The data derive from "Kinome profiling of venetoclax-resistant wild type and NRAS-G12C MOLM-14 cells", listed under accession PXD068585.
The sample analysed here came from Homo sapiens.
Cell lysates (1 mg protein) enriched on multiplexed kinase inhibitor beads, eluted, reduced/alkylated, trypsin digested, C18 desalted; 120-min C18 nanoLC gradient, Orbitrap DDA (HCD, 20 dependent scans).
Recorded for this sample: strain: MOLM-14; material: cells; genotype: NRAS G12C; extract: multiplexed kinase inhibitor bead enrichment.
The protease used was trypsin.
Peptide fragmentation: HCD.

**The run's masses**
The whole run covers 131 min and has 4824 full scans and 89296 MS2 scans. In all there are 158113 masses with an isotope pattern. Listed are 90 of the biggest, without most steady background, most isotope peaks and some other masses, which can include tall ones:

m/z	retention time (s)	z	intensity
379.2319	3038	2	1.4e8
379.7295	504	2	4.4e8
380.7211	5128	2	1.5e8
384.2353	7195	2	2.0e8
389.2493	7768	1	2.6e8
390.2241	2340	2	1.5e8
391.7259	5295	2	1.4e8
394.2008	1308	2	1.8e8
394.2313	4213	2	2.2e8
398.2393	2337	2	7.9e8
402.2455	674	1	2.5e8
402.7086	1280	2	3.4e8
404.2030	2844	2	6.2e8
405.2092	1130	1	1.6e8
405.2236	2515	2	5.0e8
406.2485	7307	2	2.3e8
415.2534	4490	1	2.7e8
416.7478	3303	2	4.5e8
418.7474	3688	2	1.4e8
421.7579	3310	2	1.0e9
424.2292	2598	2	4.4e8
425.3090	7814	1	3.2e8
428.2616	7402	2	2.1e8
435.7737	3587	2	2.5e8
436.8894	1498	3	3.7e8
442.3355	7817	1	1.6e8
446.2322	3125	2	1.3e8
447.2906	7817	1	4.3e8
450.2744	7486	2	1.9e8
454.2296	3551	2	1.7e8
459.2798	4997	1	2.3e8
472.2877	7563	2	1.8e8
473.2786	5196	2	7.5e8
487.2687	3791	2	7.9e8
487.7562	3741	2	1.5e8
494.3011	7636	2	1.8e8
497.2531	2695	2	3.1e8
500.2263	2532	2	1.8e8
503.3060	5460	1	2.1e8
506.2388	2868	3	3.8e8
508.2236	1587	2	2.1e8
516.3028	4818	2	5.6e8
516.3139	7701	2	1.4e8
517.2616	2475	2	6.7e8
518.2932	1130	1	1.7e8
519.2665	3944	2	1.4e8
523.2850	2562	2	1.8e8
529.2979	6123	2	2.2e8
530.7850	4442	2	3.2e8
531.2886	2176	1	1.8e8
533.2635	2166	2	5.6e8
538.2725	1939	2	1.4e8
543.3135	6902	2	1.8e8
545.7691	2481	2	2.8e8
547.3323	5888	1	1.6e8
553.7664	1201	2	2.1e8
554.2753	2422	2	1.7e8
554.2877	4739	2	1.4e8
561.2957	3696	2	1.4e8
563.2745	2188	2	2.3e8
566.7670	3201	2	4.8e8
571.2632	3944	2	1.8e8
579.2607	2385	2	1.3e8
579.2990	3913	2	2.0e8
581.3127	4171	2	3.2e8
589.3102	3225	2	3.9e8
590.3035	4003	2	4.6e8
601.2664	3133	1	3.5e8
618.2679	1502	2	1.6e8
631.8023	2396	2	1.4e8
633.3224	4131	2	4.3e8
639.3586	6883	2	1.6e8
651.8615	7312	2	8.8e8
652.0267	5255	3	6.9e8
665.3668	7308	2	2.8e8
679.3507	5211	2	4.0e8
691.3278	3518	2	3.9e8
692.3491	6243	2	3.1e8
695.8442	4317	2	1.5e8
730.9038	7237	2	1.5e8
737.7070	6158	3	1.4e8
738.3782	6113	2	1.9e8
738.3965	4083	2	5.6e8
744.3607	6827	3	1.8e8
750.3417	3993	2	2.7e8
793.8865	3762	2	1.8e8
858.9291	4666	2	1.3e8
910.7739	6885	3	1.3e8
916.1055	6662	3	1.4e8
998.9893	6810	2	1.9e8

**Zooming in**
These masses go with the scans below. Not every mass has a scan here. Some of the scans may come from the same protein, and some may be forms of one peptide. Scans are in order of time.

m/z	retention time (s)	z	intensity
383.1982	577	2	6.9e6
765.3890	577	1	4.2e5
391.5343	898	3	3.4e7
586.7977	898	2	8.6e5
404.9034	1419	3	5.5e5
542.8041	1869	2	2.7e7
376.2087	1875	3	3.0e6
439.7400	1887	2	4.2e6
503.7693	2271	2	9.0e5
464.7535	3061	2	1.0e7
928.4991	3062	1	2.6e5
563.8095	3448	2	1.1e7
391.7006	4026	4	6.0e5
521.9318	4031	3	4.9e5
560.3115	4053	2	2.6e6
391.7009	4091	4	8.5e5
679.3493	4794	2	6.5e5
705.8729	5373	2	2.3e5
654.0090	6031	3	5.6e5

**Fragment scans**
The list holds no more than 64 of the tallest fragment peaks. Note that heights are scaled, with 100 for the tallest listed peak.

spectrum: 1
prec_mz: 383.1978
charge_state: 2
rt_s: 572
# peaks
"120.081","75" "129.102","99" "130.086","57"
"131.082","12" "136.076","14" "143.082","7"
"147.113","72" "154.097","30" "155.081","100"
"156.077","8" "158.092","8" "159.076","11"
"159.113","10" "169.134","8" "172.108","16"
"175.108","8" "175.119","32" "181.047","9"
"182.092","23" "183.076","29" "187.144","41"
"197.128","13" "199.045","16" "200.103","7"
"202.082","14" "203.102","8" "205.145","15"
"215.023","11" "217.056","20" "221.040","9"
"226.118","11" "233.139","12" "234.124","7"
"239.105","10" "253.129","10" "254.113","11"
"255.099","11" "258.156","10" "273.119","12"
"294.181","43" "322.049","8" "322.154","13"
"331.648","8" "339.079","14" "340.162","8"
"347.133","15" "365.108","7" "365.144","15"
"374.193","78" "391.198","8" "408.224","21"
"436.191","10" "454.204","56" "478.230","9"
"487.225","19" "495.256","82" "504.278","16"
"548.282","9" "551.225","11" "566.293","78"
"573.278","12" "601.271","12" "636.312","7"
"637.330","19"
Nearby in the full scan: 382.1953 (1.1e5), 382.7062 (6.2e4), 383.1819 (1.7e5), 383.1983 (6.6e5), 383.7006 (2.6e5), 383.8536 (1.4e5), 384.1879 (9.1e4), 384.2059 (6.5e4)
Proposed peptide: QAASNFK
Conf.: confident
Source protein: Casein kinase II subunit beta (CSNK2B, P67870)
Ion assignments:
120.081 → imm. F
129.102 → y1-H2O
130.086 → y1-NH3
131.082 → int AS-CO
143.082 → int AA
147.113 → y1
159.076 → int AS
172.108 → a2
182.092 → b2-H2O
183.076 → b2-NH3
200.103 → b2
202.082 → int SN
253.129 → b3-H2O
254.113 → b3-NH3
273.119 → int ASN
294.181 → y2
340.162 → b4-H2O
374.193 → precursor-H2O²⁺
391.198 → y3-NH3
408.224 → y3
454.204 → b5-H2O
478.230 → y4-NH3
495.256 → y4
548.282 → y5-H2O
566.293 → y5
601.271 → b6-H2O
637.330 → y6

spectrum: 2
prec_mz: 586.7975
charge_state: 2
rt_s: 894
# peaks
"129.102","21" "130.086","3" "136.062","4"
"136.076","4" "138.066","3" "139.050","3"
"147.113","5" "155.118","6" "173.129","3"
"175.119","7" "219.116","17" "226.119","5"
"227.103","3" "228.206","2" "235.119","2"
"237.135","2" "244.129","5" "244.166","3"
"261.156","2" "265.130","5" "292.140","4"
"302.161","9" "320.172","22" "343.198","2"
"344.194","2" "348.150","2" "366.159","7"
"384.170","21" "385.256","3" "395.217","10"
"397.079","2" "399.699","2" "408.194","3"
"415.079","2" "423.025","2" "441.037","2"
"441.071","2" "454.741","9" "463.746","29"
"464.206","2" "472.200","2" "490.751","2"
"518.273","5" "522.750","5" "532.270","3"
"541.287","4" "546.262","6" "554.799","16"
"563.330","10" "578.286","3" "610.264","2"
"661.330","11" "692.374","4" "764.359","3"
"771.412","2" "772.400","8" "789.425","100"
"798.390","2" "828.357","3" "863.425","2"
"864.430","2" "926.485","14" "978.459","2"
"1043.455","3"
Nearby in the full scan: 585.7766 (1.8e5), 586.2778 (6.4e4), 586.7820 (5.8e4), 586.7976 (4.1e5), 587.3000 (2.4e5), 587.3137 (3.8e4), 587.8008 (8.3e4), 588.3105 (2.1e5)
Proposed peptide: M(ox)VHPEYRPK
Conf.: confident
Source protein: Casein kinase II subunit beta (CSNK2B, P67870)
Ion assignments:
129.102 → y1-H2O
130.086 → y1-NH3
136.076 → imm. Y
147.113 → y1
219.116 → a2
227.103 → int PE
235.119 → int HP
237.135 → int VH
244.166 → y2
320.172 → b3-CH4SO
366.159 → b3-H2O
384.170 → b3
395.217 → y6²⁺
454.741 → y7-H2O²⁺
463.746 → y7²⁺
554.799 → precursor-CH4SO²⁺
563.330 → y4
578.286 → precursor-NH3²⁺
610.264 → b5
692.374 → y5
771.412 → y6-H2O
772.400 → y6-NH3
789.425 → y6
926.485 → y7

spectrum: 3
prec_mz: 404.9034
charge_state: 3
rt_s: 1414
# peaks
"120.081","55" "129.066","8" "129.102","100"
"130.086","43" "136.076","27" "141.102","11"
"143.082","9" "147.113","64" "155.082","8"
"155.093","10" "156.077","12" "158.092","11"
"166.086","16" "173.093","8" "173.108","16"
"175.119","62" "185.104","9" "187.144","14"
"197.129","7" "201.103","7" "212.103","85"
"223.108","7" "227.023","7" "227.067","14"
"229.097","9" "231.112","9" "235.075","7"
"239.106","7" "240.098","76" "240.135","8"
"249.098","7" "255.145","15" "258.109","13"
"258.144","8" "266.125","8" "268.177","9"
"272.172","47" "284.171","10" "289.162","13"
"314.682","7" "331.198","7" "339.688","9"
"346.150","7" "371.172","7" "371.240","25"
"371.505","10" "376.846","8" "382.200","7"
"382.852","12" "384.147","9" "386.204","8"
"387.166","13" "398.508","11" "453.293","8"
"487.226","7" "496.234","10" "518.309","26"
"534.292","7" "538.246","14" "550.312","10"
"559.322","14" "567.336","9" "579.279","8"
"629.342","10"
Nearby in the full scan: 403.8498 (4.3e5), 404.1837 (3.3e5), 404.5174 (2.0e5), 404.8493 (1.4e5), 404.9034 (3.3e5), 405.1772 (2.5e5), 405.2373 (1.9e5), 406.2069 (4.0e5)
Proposed peptide: KRPANQFVPR
Conf.: confident
Source protein: Casein kinase II subunit beta (CSNK2B, P67870)
Ion assignments:
120.081 → imm. F
158.092 → y1-NH3
175.119 → y1
255.145 → y2-NH3
268.177 → b2-NH3
272.172 → y2
284.171 → b5²⁺
339.688 → b6-NH3²⁺
371.240 → y3
453.293 → b4
518.309 → y4
534.292 → y9-NH3²⁺
550.312 → b5-NH3
567.336 → b5
629.342 → y5-NH3

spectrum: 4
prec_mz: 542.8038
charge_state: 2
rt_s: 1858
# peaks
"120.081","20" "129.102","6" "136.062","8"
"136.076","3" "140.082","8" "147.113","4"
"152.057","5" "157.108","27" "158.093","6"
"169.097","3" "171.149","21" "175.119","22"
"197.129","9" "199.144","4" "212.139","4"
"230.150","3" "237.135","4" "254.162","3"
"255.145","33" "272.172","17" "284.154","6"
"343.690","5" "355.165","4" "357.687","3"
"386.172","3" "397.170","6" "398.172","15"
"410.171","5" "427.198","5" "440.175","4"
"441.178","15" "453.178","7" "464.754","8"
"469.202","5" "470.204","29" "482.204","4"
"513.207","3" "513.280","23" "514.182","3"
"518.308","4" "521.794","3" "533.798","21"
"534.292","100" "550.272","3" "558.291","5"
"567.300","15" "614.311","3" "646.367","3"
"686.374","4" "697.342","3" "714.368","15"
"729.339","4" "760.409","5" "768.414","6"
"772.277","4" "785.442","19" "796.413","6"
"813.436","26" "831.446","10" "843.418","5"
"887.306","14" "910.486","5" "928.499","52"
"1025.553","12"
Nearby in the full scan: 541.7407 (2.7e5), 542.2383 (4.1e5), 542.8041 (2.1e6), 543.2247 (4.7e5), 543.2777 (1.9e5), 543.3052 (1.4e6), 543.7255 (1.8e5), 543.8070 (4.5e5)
Relative to scan 3, this peptide measures about 128.10 Da lighter. Recurring here: that scan's y1, y2 and y4.
Proposed peptide: RPANQFVPR
Conf.: confident
Source protein: Casein kinase II subunit beta (CSNK2B, P67870)
Ion assignments:
120.081 → imm. F
157.108 → y1-H2O
158.093 → y1-NH3
169.097 → int PA
175.119 → y1
197.129 → int VP
237.135 → b2-NH3
254.162 → b2
255.145 → y2-NH3
272.172 → y2
284.154 → b5²⁺
357.687 → b6²⁺
464.754 → y8²⁺
518.308 → y4
533.798 → precursor-H2O²⁺
534.292 → precursor-NH3²⁺
550.272 → b5-NH3
567.300 → b5
646.367 → y5
686.374 → a6
697.342 → b6-NH3
714.368 → b6
760.409 → y6
785.442 → a7
796.413 → b7-NH3
813.436 → b7
831.446 → y7
910.486 → b8
928.499 → y8

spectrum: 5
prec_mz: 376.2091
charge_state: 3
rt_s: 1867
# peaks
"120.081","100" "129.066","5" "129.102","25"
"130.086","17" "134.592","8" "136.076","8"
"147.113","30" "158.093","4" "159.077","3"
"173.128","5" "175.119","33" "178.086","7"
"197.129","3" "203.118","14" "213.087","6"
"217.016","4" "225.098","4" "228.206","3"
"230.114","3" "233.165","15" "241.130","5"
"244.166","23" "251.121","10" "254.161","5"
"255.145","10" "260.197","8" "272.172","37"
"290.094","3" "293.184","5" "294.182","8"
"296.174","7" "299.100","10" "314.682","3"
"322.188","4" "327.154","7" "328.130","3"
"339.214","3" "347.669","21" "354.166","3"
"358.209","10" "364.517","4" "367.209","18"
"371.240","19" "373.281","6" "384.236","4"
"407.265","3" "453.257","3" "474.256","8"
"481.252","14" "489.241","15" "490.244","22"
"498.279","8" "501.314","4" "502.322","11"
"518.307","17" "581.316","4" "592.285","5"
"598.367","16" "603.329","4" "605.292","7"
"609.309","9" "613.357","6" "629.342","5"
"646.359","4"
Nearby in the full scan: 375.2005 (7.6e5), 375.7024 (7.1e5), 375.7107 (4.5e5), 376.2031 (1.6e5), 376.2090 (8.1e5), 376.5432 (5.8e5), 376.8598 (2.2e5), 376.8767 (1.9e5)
Relative to scan 4, the neutral mass is about 42.01 Da heavier. Shared peaks include scan 4's y1, y2 and y4. Moved by the same mass: that scan's b2 to 296.174, b5 to 609.309.
Proposed peptide: (ac)-RPANQFVPR
Conf.: fairly confident
Source protein: Casein kinase II subunit beta (CSNK2B, P67870)
Ion assignments:
120.081 → imm. F
158.093 → y1-NH3
175.119 → y1
197.129 → int VP
241.130 → b4²⁺
254.161 → y2-H2O
255.145 → y2-NH3
272.172 → y2
296.174 → b2
339.214 → a3
367.209 → b3
371.240 → y3
453.257 → a4
481.252 → b4
518.307 → y4
581.316 → a5
592.285 → b5-NH3
609.309 → b5
629.342 → y5-NH3

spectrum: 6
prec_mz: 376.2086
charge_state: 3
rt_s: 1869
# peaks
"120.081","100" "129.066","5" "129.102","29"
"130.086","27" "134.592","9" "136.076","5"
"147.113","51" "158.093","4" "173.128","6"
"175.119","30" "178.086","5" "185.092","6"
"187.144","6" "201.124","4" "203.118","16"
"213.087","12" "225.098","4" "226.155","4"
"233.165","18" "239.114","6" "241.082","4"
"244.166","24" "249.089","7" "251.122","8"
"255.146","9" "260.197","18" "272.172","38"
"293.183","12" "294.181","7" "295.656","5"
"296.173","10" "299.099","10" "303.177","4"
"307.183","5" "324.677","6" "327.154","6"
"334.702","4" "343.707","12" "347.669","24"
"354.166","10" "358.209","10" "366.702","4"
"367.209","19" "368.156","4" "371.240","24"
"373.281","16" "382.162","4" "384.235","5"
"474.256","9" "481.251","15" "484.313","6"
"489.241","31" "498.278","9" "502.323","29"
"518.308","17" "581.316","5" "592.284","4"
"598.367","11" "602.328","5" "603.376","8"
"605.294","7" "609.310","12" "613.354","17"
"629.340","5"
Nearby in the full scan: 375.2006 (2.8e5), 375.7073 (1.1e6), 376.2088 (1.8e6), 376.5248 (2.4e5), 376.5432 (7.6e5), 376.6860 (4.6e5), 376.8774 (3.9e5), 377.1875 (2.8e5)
The same precursor as scan 5 and at about the same time. Recurring here: scan 5's b2, b3, b4, b5, y1, y2, y3 and y4.
Proposed peptide: (ac)-RPANQFVPR
Conf.: leaning
Source protein: Casein kinase II subunit beta (CSNK2B, P67870), if the peptide is right
Ion assignments:
120.081 → imm. F
158.093 → y1-NH3
175.119 → y1
255.146 → y2-NH3
272.172 → y2
296.173 → b2
367.209 → b3
371.240 → y3
481.251 → b4
518.308 → y4
581.316 → a5
592.284 → b5-NH3
609.310 → b5
629.340 → y5-NH3

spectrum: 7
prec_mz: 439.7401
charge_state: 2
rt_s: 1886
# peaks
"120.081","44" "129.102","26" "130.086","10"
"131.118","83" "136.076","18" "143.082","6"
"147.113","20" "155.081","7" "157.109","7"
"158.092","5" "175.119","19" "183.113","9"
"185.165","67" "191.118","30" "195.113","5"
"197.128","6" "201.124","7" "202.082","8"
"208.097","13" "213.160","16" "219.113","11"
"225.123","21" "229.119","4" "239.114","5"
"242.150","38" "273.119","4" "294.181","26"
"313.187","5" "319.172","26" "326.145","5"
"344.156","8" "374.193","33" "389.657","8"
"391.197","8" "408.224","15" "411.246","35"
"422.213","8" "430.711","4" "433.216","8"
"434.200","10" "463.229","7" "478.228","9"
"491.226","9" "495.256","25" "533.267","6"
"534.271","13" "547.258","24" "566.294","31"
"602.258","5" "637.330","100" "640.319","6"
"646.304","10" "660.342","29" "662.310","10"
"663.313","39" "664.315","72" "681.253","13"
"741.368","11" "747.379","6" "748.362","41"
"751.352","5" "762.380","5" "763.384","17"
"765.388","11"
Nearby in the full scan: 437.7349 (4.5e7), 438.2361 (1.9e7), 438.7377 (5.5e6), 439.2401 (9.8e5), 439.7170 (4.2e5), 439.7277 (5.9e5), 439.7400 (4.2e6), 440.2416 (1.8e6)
Relative to scan 1, the neutral mass is about 113.08 Da heavier. The peaks in common include that scan's y1, y2, y3, y4, y5 and y6. Moved by the same mass: scan 1's b2 to 313.187 (b3 here).
Proposed peptide: LQAASNFK
Conf.: confident
Source protein: Casein kinase II subunit beta (CSNK2B, P67870)
Ion assignments:
120.081 → imm. F
129.102 → y1-H2O
130.086 → y1-NH3
147.113 → y1
225.123 → b2-NH3
242.150 → b2
273.119 → int ASN
294.181 → y2
313.187 → b3
319.172 → y6²⁺
344.156 → int AASN
374.193 → y7-H2O²⁺
391.197 → y3-NH3
408.224 → y3
478.228 → y4-NH3
495.256 → y4
566.294 → y5
637.330 → y6
747.379 → y7-H2O
748.362 → y7-NH3
765.388 → y7

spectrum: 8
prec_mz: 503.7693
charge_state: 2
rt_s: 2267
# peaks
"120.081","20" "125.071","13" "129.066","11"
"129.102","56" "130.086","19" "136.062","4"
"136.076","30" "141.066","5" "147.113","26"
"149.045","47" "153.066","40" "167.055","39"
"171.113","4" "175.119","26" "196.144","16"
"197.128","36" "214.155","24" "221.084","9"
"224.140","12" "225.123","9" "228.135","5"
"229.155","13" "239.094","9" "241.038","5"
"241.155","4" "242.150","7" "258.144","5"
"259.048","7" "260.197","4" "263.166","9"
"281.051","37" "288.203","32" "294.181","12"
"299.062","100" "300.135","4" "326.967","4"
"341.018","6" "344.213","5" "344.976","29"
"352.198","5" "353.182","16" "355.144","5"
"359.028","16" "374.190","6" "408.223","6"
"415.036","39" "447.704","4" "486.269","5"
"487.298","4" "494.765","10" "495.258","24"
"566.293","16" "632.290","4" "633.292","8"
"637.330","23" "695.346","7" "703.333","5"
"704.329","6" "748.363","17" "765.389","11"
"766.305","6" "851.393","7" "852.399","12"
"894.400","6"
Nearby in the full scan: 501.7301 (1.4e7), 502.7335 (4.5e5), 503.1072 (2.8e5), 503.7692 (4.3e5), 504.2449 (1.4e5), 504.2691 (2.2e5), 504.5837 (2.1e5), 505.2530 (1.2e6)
Compared with scan 7, the neutral mass is about 128.06 Da heavier. Shared peaks include that scan's y1, y2, y3, y4, y5, y6 and y7.
Proposed peptide: QLQAASNFK
Conf.: confident
Source protein: Casein kinase II subunit beta (CSNK2B, P67870)
Ion assignments:
120.081 → imm. F
129.102 → y1-H2O
130.086 → y1-NH3
147.113 → y1
214.155 → a2
224.140 → b2-H2O
225.123 → b2-NH3
242.150 → b2
294.181 → y2
352.198 → b3-H2O
353.182 → b3-NH3
374.190 → y7-H2O²⁺
408.223 → y3
494.765 → precursor-H2O²⁺
495.258 → y4
566.293 → y5
637.330 → y6
695.346 → b7-H2O
748.363 → y7-NH3
765.389 → y7

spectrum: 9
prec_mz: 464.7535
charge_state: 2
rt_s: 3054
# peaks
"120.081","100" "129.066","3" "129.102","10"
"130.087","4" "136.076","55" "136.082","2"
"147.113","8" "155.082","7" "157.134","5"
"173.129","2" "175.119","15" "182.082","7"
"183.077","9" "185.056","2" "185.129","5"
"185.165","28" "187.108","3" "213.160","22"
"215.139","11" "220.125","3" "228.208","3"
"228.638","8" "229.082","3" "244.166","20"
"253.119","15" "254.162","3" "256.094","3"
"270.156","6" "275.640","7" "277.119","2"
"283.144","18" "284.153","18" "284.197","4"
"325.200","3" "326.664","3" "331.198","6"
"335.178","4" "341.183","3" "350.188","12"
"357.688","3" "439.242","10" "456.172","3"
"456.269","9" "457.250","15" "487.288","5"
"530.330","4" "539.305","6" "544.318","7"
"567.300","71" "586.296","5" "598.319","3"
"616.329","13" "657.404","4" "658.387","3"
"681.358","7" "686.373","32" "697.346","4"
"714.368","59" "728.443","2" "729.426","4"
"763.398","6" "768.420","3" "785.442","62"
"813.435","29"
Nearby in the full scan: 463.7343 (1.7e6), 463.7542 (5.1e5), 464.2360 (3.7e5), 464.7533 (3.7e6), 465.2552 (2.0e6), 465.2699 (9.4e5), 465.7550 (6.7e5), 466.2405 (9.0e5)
Relative to scan 4, the neutral mass is about 156.10 Da lighter. The peaks in common include scan 4's b2, b5, b5²⁺, b6, b6²⁺ and b7.
Proposed peptide: RPANQFVP
Conf.: fairly confident
Source protein: Casein kinase II subunit beta (CSNK2B, P67870)
Ion assignments:
120.081 → imm. F
215.139 → y2
220.125 → b4²⁺
254.162 → b2
275.640 → b5-NH3²⁺
284.153 → b5²⁺
325.200 → b3
357.688 → b6²⁺
439.242 → b4
539.305 → a5
567.300 → b5
686.373 → a6
697.346 → b6-NH3
714.368 → b6
785.442 → a7
813.435 → b7

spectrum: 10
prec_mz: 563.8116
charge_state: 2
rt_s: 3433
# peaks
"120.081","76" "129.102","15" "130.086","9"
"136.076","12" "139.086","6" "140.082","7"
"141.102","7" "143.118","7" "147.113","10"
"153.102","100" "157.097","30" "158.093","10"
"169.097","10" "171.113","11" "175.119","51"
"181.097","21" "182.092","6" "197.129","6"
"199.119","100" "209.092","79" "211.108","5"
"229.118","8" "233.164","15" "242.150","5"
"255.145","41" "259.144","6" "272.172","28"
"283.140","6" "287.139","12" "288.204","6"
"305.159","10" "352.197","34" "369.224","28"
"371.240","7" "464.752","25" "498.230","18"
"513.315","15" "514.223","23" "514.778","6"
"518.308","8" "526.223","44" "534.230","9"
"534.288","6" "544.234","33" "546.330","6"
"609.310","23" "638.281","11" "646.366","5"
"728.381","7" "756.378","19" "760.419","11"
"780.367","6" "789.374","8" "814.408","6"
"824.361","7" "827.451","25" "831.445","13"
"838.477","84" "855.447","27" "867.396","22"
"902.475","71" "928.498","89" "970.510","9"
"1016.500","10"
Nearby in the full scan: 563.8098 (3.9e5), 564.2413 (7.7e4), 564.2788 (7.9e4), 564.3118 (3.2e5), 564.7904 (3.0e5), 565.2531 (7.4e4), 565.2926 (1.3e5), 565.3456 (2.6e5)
Same neutral mass as scan 5, in a different charge state, but 26 min later. The peaks in common include scan 5's b5, y1, y2, y3 and y4.
Proposed peptide: (ac)-RPANQFVPR
Conf.: fairly confident
Source protein: Casein kinase II subunit beta (CSNK2B, P67870)
Ion assignments:
120.081 → imm. F
158.093 → y1-NH3
175.119 → y1
199.119 → b1
255.145 → y2-NH3
272.172 → y2
283.140 → int PAN
305.159 → b5²⁺
371.240 → y3
464.752 → y8²⁺
518.308 → y4
609.310 → b5
646.366 → y5
728.381 → a6
756.378 → b6
827.451 → a7
831.445 → y7
855.447 → b7
928.498 → y8

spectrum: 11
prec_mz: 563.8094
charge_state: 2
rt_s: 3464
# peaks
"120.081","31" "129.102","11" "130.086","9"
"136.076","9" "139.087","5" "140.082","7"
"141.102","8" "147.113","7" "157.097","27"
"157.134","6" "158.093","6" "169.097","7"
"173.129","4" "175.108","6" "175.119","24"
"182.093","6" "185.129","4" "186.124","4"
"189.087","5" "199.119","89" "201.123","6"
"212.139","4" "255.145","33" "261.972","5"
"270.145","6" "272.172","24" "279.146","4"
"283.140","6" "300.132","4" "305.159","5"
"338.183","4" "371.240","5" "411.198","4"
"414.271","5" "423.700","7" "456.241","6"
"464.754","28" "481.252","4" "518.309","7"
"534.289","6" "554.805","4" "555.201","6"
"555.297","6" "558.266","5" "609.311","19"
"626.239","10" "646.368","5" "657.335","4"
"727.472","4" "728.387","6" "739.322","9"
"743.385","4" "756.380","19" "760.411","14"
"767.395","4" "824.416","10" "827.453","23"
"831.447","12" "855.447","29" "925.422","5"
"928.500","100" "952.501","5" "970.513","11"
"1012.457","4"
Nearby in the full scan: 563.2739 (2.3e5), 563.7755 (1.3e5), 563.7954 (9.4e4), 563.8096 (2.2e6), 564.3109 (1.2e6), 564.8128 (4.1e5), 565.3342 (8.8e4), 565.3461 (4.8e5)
Same neutral mass as scan 5, in a different charge state, but 27 min later. Recurring here: that scan's b4, b5, y1, y2, y3 and y4.
Proposed peptide: (ac)-RPANQFVPR
Conf.: fairly confident
Source protein: Casein kinase II subunit beta (CSNK2B, P67870)
Ion assignments:
120.081 → imm. F
141.102 → int PA-CO
158.093 → y1-NH3
169.097 → int PA
175.119 → y1
199.119 → b1
255.145 → y2-NH3
272.172 → y2
279.146 → b2-NH3
283.140 → int PAN
305.159 → b5²⁺
371.240 → y3
411.198 → int PANQ
456.241 → y8-NH3²⁺
464.754 → y8²⁺
481.252 → b4
518.309 → y4
554.805 → precursor-H2O²⁺
555.297 → precursor-NH3²⁺
558.266 → int PANQF
609.311 → b5
646.368 → y5
657.335 → int PANQFV
728.387 → a6
743.385 → y6-NH3
756.380 → b6
760.411 → y6
827.453 → a7
831.447 → y7
855.447 → b7
928.500 → y8
952.501 → b8

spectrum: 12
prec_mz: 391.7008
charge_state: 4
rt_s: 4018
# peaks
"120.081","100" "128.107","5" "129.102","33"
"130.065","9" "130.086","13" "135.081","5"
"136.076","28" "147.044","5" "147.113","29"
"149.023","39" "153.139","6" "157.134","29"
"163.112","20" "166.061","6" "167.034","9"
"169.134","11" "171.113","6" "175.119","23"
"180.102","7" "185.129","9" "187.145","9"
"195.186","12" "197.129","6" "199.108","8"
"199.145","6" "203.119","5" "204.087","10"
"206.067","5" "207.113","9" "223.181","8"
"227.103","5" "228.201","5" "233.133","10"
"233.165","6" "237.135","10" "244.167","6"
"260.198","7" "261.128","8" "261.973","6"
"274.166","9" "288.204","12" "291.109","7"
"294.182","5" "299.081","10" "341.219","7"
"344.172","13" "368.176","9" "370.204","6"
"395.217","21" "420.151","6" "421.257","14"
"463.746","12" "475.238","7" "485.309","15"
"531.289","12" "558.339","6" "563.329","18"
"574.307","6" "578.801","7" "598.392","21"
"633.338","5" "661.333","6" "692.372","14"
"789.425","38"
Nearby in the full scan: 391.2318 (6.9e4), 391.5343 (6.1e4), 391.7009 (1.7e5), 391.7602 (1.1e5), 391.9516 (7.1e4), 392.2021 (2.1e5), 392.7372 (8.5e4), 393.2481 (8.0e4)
Against scan 2, this peptide measures about 391.19 Da heavier. The peaks in common include scan 2's y1, y2, y4, y5, y6, y6²⁺ and y7²⁺.
Proposed peptide: M(ox)LFMVHPEYRPK
Conf.: fairly confident
Source protein: Casein kinase II subunit beta (CSNK2B, P67870)
Ion assignments:
120.081 → imm. F
129.102 → y1-H2O
130.086 → y1-NH3
136.076 → imm. Y
147.113 → y1
197.129 → b2-CH4SO
233.133 → a2
244.167 → y2
261.128 → b2
368.176 → int MVH
395.217 → y6²⁺
463.746 → y7²⁺
475.238 → b4-CH4SO
563.329 → y4
574.307 → b5-CH4SO
578.801 → y9²⁺
692.372 → y5
789.425 → y6

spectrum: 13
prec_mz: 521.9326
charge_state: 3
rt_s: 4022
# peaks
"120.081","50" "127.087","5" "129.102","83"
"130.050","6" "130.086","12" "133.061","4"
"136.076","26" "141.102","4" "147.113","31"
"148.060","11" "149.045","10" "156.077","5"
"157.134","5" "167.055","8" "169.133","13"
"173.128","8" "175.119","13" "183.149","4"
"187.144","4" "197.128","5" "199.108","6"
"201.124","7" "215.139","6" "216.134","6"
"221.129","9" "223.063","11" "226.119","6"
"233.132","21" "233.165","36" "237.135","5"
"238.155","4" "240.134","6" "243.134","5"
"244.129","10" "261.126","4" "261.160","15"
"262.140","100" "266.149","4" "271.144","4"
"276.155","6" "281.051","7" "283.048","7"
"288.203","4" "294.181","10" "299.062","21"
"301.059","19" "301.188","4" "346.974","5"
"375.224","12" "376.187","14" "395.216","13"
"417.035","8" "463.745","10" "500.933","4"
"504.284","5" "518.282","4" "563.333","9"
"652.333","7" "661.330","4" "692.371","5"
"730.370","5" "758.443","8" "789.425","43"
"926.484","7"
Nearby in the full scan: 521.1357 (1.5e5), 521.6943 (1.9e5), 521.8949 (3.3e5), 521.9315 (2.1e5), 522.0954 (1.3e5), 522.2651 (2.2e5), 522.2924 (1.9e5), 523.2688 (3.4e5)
Same neutral mass as scan 12, in a different charge state and at about the same time. The peaks in common include scan 12's b2, y1, y4, y5, y6, y6²⁺ and y7²⁺.
Proposed peptide: M(ox)LFMVHPEYRPK
Conf.: confident
Source protein: Casein kinase II subunit beta (CSNK2B, P67870)
Ion assignments:
120.081 → imm. F
129.102 → y1-H2O
130.086 → y1-NH3
136.076 → imm. Y
147.113 → y1
197.128 → b2-CH4SO
233.132 → a2
261.126 → b2
395.216 → y6²⁺
463.745 → y7²⁺
563.333 → y4
652.333 → y10²⁺
692.371 → y5
789.425 → y6
926.484 → y7

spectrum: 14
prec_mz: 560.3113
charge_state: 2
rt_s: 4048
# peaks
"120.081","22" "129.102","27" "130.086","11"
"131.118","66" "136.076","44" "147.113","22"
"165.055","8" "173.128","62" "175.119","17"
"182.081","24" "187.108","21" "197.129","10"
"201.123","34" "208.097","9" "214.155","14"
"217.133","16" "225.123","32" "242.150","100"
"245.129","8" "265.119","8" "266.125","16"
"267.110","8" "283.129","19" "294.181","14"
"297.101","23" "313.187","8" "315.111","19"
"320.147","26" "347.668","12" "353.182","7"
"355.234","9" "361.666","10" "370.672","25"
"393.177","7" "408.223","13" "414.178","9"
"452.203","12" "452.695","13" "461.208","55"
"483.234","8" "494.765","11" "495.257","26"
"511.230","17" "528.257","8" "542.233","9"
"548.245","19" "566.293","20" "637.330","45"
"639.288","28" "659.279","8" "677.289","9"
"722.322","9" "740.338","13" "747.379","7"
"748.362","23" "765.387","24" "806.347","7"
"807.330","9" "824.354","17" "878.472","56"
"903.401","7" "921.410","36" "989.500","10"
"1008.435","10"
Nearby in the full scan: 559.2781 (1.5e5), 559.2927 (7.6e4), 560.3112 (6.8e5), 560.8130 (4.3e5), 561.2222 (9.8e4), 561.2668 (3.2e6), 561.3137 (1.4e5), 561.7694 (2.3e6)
Against scan 8, this peptide measures about 113.08 Da heavier. Recurring here: scan 8's y1, y2, y3, y4, y5, y6 and y7. Moved by the same mass: that scan's b2 to 355.234 (b3 here).
Proposed peptide: LQLQAASNFK
Conf.: confident
Source protein: Casein kinase II subunit beta (CSNK2B, P67870)
Ion assignments:
120.081 → imm. F
129.102 → y1-H2O
130.086 → y1-NH3
147.113 → y1
214.155 → a2
225.123 → b2-NH3
242.150 → b2
294.181 → y2
313.187 → int LQA
355.234 → b3
408.223 → y3
494.765 → y9-H2O²⁺
495.257 → y4
566.293 → y5
637.330 → y6
747.379 → y7-H2O
748.362 → y7-NH3
765.387 → y7
878.472 → y8
989.500 → y9-NH3

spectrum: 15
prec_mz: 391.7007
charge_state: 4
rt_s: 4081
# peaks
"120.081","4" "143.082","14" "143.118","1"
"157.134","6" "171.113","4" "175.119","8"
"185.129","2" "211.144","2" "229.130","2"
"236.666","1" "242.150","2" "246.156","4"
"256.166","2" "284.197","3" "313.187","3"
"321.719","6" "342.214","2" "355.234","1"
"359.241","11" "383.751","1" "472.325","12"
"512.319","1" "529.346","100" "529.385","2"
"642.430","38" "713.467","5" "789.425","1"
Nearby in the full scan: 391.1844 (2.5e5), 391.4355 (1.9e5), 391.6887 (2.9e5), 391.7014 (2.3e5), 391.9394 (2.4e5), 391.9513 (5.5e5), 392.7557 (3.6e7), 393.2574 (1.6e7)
Proposed peptide: MLFM(ox)VHPEYRPK
Conf.: doubtful
Could also be: M(ox)LFMVHPEYRPK, doubtful
The doubt is over which residue is modified.
Source protein: Casein kinase II subunit beta (CSNK2B, P67870), if the peptide is right
Ion assignments, assuming the first:
120.081 → imm. F
789.425 → y6

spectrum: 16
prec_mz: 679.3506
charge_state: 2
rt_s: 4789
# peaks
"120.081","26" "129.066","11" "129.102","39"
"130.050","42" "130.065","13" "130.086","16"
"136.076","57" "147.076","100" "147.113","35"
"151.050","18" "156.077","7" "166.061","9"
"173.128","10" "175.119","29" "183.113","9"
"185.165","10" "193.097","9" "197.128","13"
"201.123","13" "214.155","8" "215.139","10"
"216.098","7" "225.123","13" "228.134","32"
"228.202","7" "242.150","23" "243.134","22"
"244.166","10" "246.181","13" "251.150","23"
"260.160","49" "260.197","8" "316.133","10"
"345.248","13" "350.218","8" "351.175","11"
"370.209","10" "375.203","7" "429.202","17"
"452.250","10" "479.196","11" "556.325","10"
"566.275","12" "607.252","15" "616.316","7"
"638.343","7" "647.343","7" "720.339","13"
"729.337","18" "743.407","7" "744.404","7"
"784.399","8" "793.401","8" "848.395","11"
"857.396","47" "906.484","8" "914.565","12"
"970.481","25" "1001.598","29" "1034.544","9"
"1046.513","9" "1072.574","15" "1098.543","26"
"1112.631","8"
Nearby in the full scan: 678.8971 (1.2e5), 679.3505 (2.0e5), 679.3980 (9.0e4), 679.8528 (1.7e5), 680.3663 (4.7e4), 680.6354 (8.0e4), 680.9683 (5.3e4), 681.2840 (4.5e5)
Proposed peptide: IHPM(ox)AYQLQLQ
Conf.: confident
Source protein: Casein kinase II subunit beta (CSNK2B, P67870)
Ion assignments:
129.066 → y1-H2O
130.050 → y1-NH3
136.076 → imm. Y
147.076 → y1
242.150 → y2-H2O
243.134 → y2-NH3
251.150 → b2
260.160 → y2
316.133 → int PM(ox)A
370.209 → y3-H2O
429.202 → b7²⁺
479.196 → int PM(ox)AY
566.275 → b5
607.252 → int PM(ox)AYQ
720.339 → int PM(ox)AYQL
729.337 → b6
793.401 → b7-CH4SO
857.396 → b7
906.484 → b8-CH4SO
970.481 → b8
1034.544 → b9-CH4SO
1098.543 → b9

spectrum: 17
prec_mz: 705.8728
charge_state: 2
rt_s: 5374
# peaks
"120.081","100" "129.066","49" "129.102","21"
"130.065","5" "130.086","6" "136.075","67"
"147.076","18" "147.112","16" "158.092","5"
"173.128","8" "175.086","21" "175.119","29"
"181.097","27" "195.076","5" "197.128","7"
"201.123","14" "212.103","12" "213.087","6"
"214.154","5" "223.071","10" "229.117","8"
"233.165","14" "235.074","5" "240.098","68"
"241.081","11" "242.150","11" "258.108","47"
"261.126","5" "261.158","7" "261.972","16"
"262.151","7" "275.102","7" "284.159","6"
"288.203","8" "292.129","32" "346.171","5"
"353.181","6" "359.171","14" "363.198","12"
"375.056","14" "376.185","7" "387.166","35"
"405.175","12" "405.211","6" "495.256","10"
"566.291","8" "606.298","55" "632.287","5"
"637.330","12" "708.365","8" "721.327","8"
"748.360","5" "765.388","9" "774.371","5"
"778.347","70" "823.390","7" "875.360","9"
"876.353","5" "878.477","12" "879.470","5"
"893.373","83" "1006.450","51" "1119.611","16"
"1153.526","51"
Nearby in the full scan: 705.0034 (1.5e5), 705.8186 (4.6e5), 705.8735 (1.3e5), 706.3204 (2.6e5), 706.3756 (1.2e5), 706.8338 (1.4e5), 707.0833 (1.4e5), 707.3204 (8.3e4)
Relative to scan 14, the neutral mass is about 291.12 Da heavier. Recurring here: that scan's y1, y4, y5, y6, y7 and y8.
Proposed peptide: YQLQLQAASNFK
Conf.: confident
Source protein: Casein kinase II subunit beta (CSNK2B, P67870)
Ion assignments:
120.081 → imm. F
129.102 → y1-H2O
130.086 → y1-NH3
136.075 → imm. Y
147.112 → y1
275.102 → b2-NH3
292.129 → b2
405.211 → b3
495.256 → y4
566.291 → y5
637.330 → y6
748.360 → y7-NH3
765.388 → y7
878.477 → y8
1119.611 → y10

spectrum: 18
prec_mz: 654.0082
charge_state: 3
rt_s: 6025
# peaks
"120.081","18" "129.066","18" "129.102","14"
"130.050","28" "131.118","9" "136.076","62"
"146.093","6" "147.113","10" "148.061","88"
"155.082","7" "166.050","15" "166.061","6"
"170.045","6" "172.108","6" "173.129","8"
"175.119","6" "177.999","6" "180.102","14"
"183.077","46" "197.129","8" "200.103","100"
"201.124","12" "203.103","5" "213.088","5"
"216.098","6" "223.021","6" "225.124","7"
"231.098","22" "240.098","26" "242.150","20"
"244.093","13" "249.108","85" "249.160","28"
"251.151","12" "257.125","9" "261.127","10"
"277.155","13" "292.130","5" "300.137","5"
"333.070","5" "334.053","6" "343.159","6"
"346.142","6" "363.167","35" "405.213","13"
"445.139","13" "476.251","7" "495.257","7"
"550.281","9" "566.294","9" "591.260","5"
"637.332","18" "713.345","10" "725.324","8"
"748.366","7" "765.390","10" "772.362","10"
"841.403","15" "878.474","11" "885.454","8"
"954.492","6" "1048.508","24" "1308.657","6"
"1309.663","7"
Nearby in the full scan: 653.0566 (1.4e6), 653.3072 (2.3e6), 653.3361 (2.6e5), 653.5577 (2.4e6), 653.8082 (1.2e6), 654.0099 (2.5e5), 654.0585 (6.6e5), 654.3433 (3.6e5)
Relative to scan 17, the neutral mass is about 549.27 Da heavier. Shared peaks include that scan's y1, y4, y5, y6, y7 and y8. Shifted by that mass: scan 17's b2 to 841.403 (b7 here), b3 to 954.492 (b8 here).
Proposed peptide: IHPMAYQLQLQAASNFK
Conf.: confident
Source protein: Casein kinase II subunit beta (CSNK2B, P67870)
Ion assignments:
120.081 → imm. F
129.102 → y1-H2O
136.076 → imm. Y
147.113 → y1
251.151 → b2
277.155 → y2-NH3
300.137 → int PMA
363.167 → int AYQ
405.213 → int YQL
476.251 → int AYQL
495.257 → y4
550.281 → b5
566.294 → y5
591.260 → int PMAYQ
637.332 → y6
713.345 → b6
748.366 → y7-NH3
765.390 → y7
841.403 → b7
878.474 → y8
954.492 → b8

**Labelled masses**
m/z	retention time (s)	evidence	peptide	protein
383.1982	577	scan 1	QAASNFK	CSNK2B
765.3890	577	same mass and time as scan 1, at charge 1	QAASNFK	CSNK2B
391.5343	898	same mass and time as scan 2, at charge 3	M(ox)VHPEYRPK	CSNK2B
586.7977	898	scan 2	M(ox)VHPEYRPK	CSNK2B
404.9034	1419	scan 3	KRPANQFVPR	CSNK2B
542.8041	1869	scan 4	RPANQFVPR	CSNK2B
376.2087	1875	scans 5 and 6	(ac)-RPANQFVPR	CSNK2B
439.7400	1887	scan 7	LQAASNFK	CSNK2B
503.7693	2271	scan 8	QLQAASNFK	CSNK2B
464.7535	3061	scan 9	RPANQFVP	CSNK2B
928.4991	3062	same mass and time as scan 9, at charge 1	RPANQFVP	CSNK2B
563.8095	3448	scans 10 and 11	(ac)-RPANQFVPR	CSNK2B
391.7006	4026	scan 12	M(ox)LFMVHPEYRPK	CSNK2B
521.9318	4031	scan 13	M(ox)LFMVHPEYRPK	CSNK2B
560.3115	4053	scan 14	LQLQAASNFK	CSNK2B
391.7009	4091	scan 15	MLFM(ox)VHPEYRPK (only a guess)	CSNK2B, if the peptide is right
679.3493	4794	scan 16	IHPM(ox)AYQLQLQ	CSNK2B
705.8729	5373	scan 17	YQLQLQAASNFK	CSNK2B
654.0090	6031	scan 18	IHPMAYQLQLQAASNFK	CSNK2B

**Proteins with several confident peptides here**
- Scans 1, 2, 3, 4, 5, 7, 8, 9, 10, 11, 12, 13, 14, 16, 17 and 18: 12 peptides of Casein kinase II subunit beta (CSNK2B, P67870). These scans cover residues 166-186 and 192-208 of its 215 residues. Scans 6 and 15 may belong here too.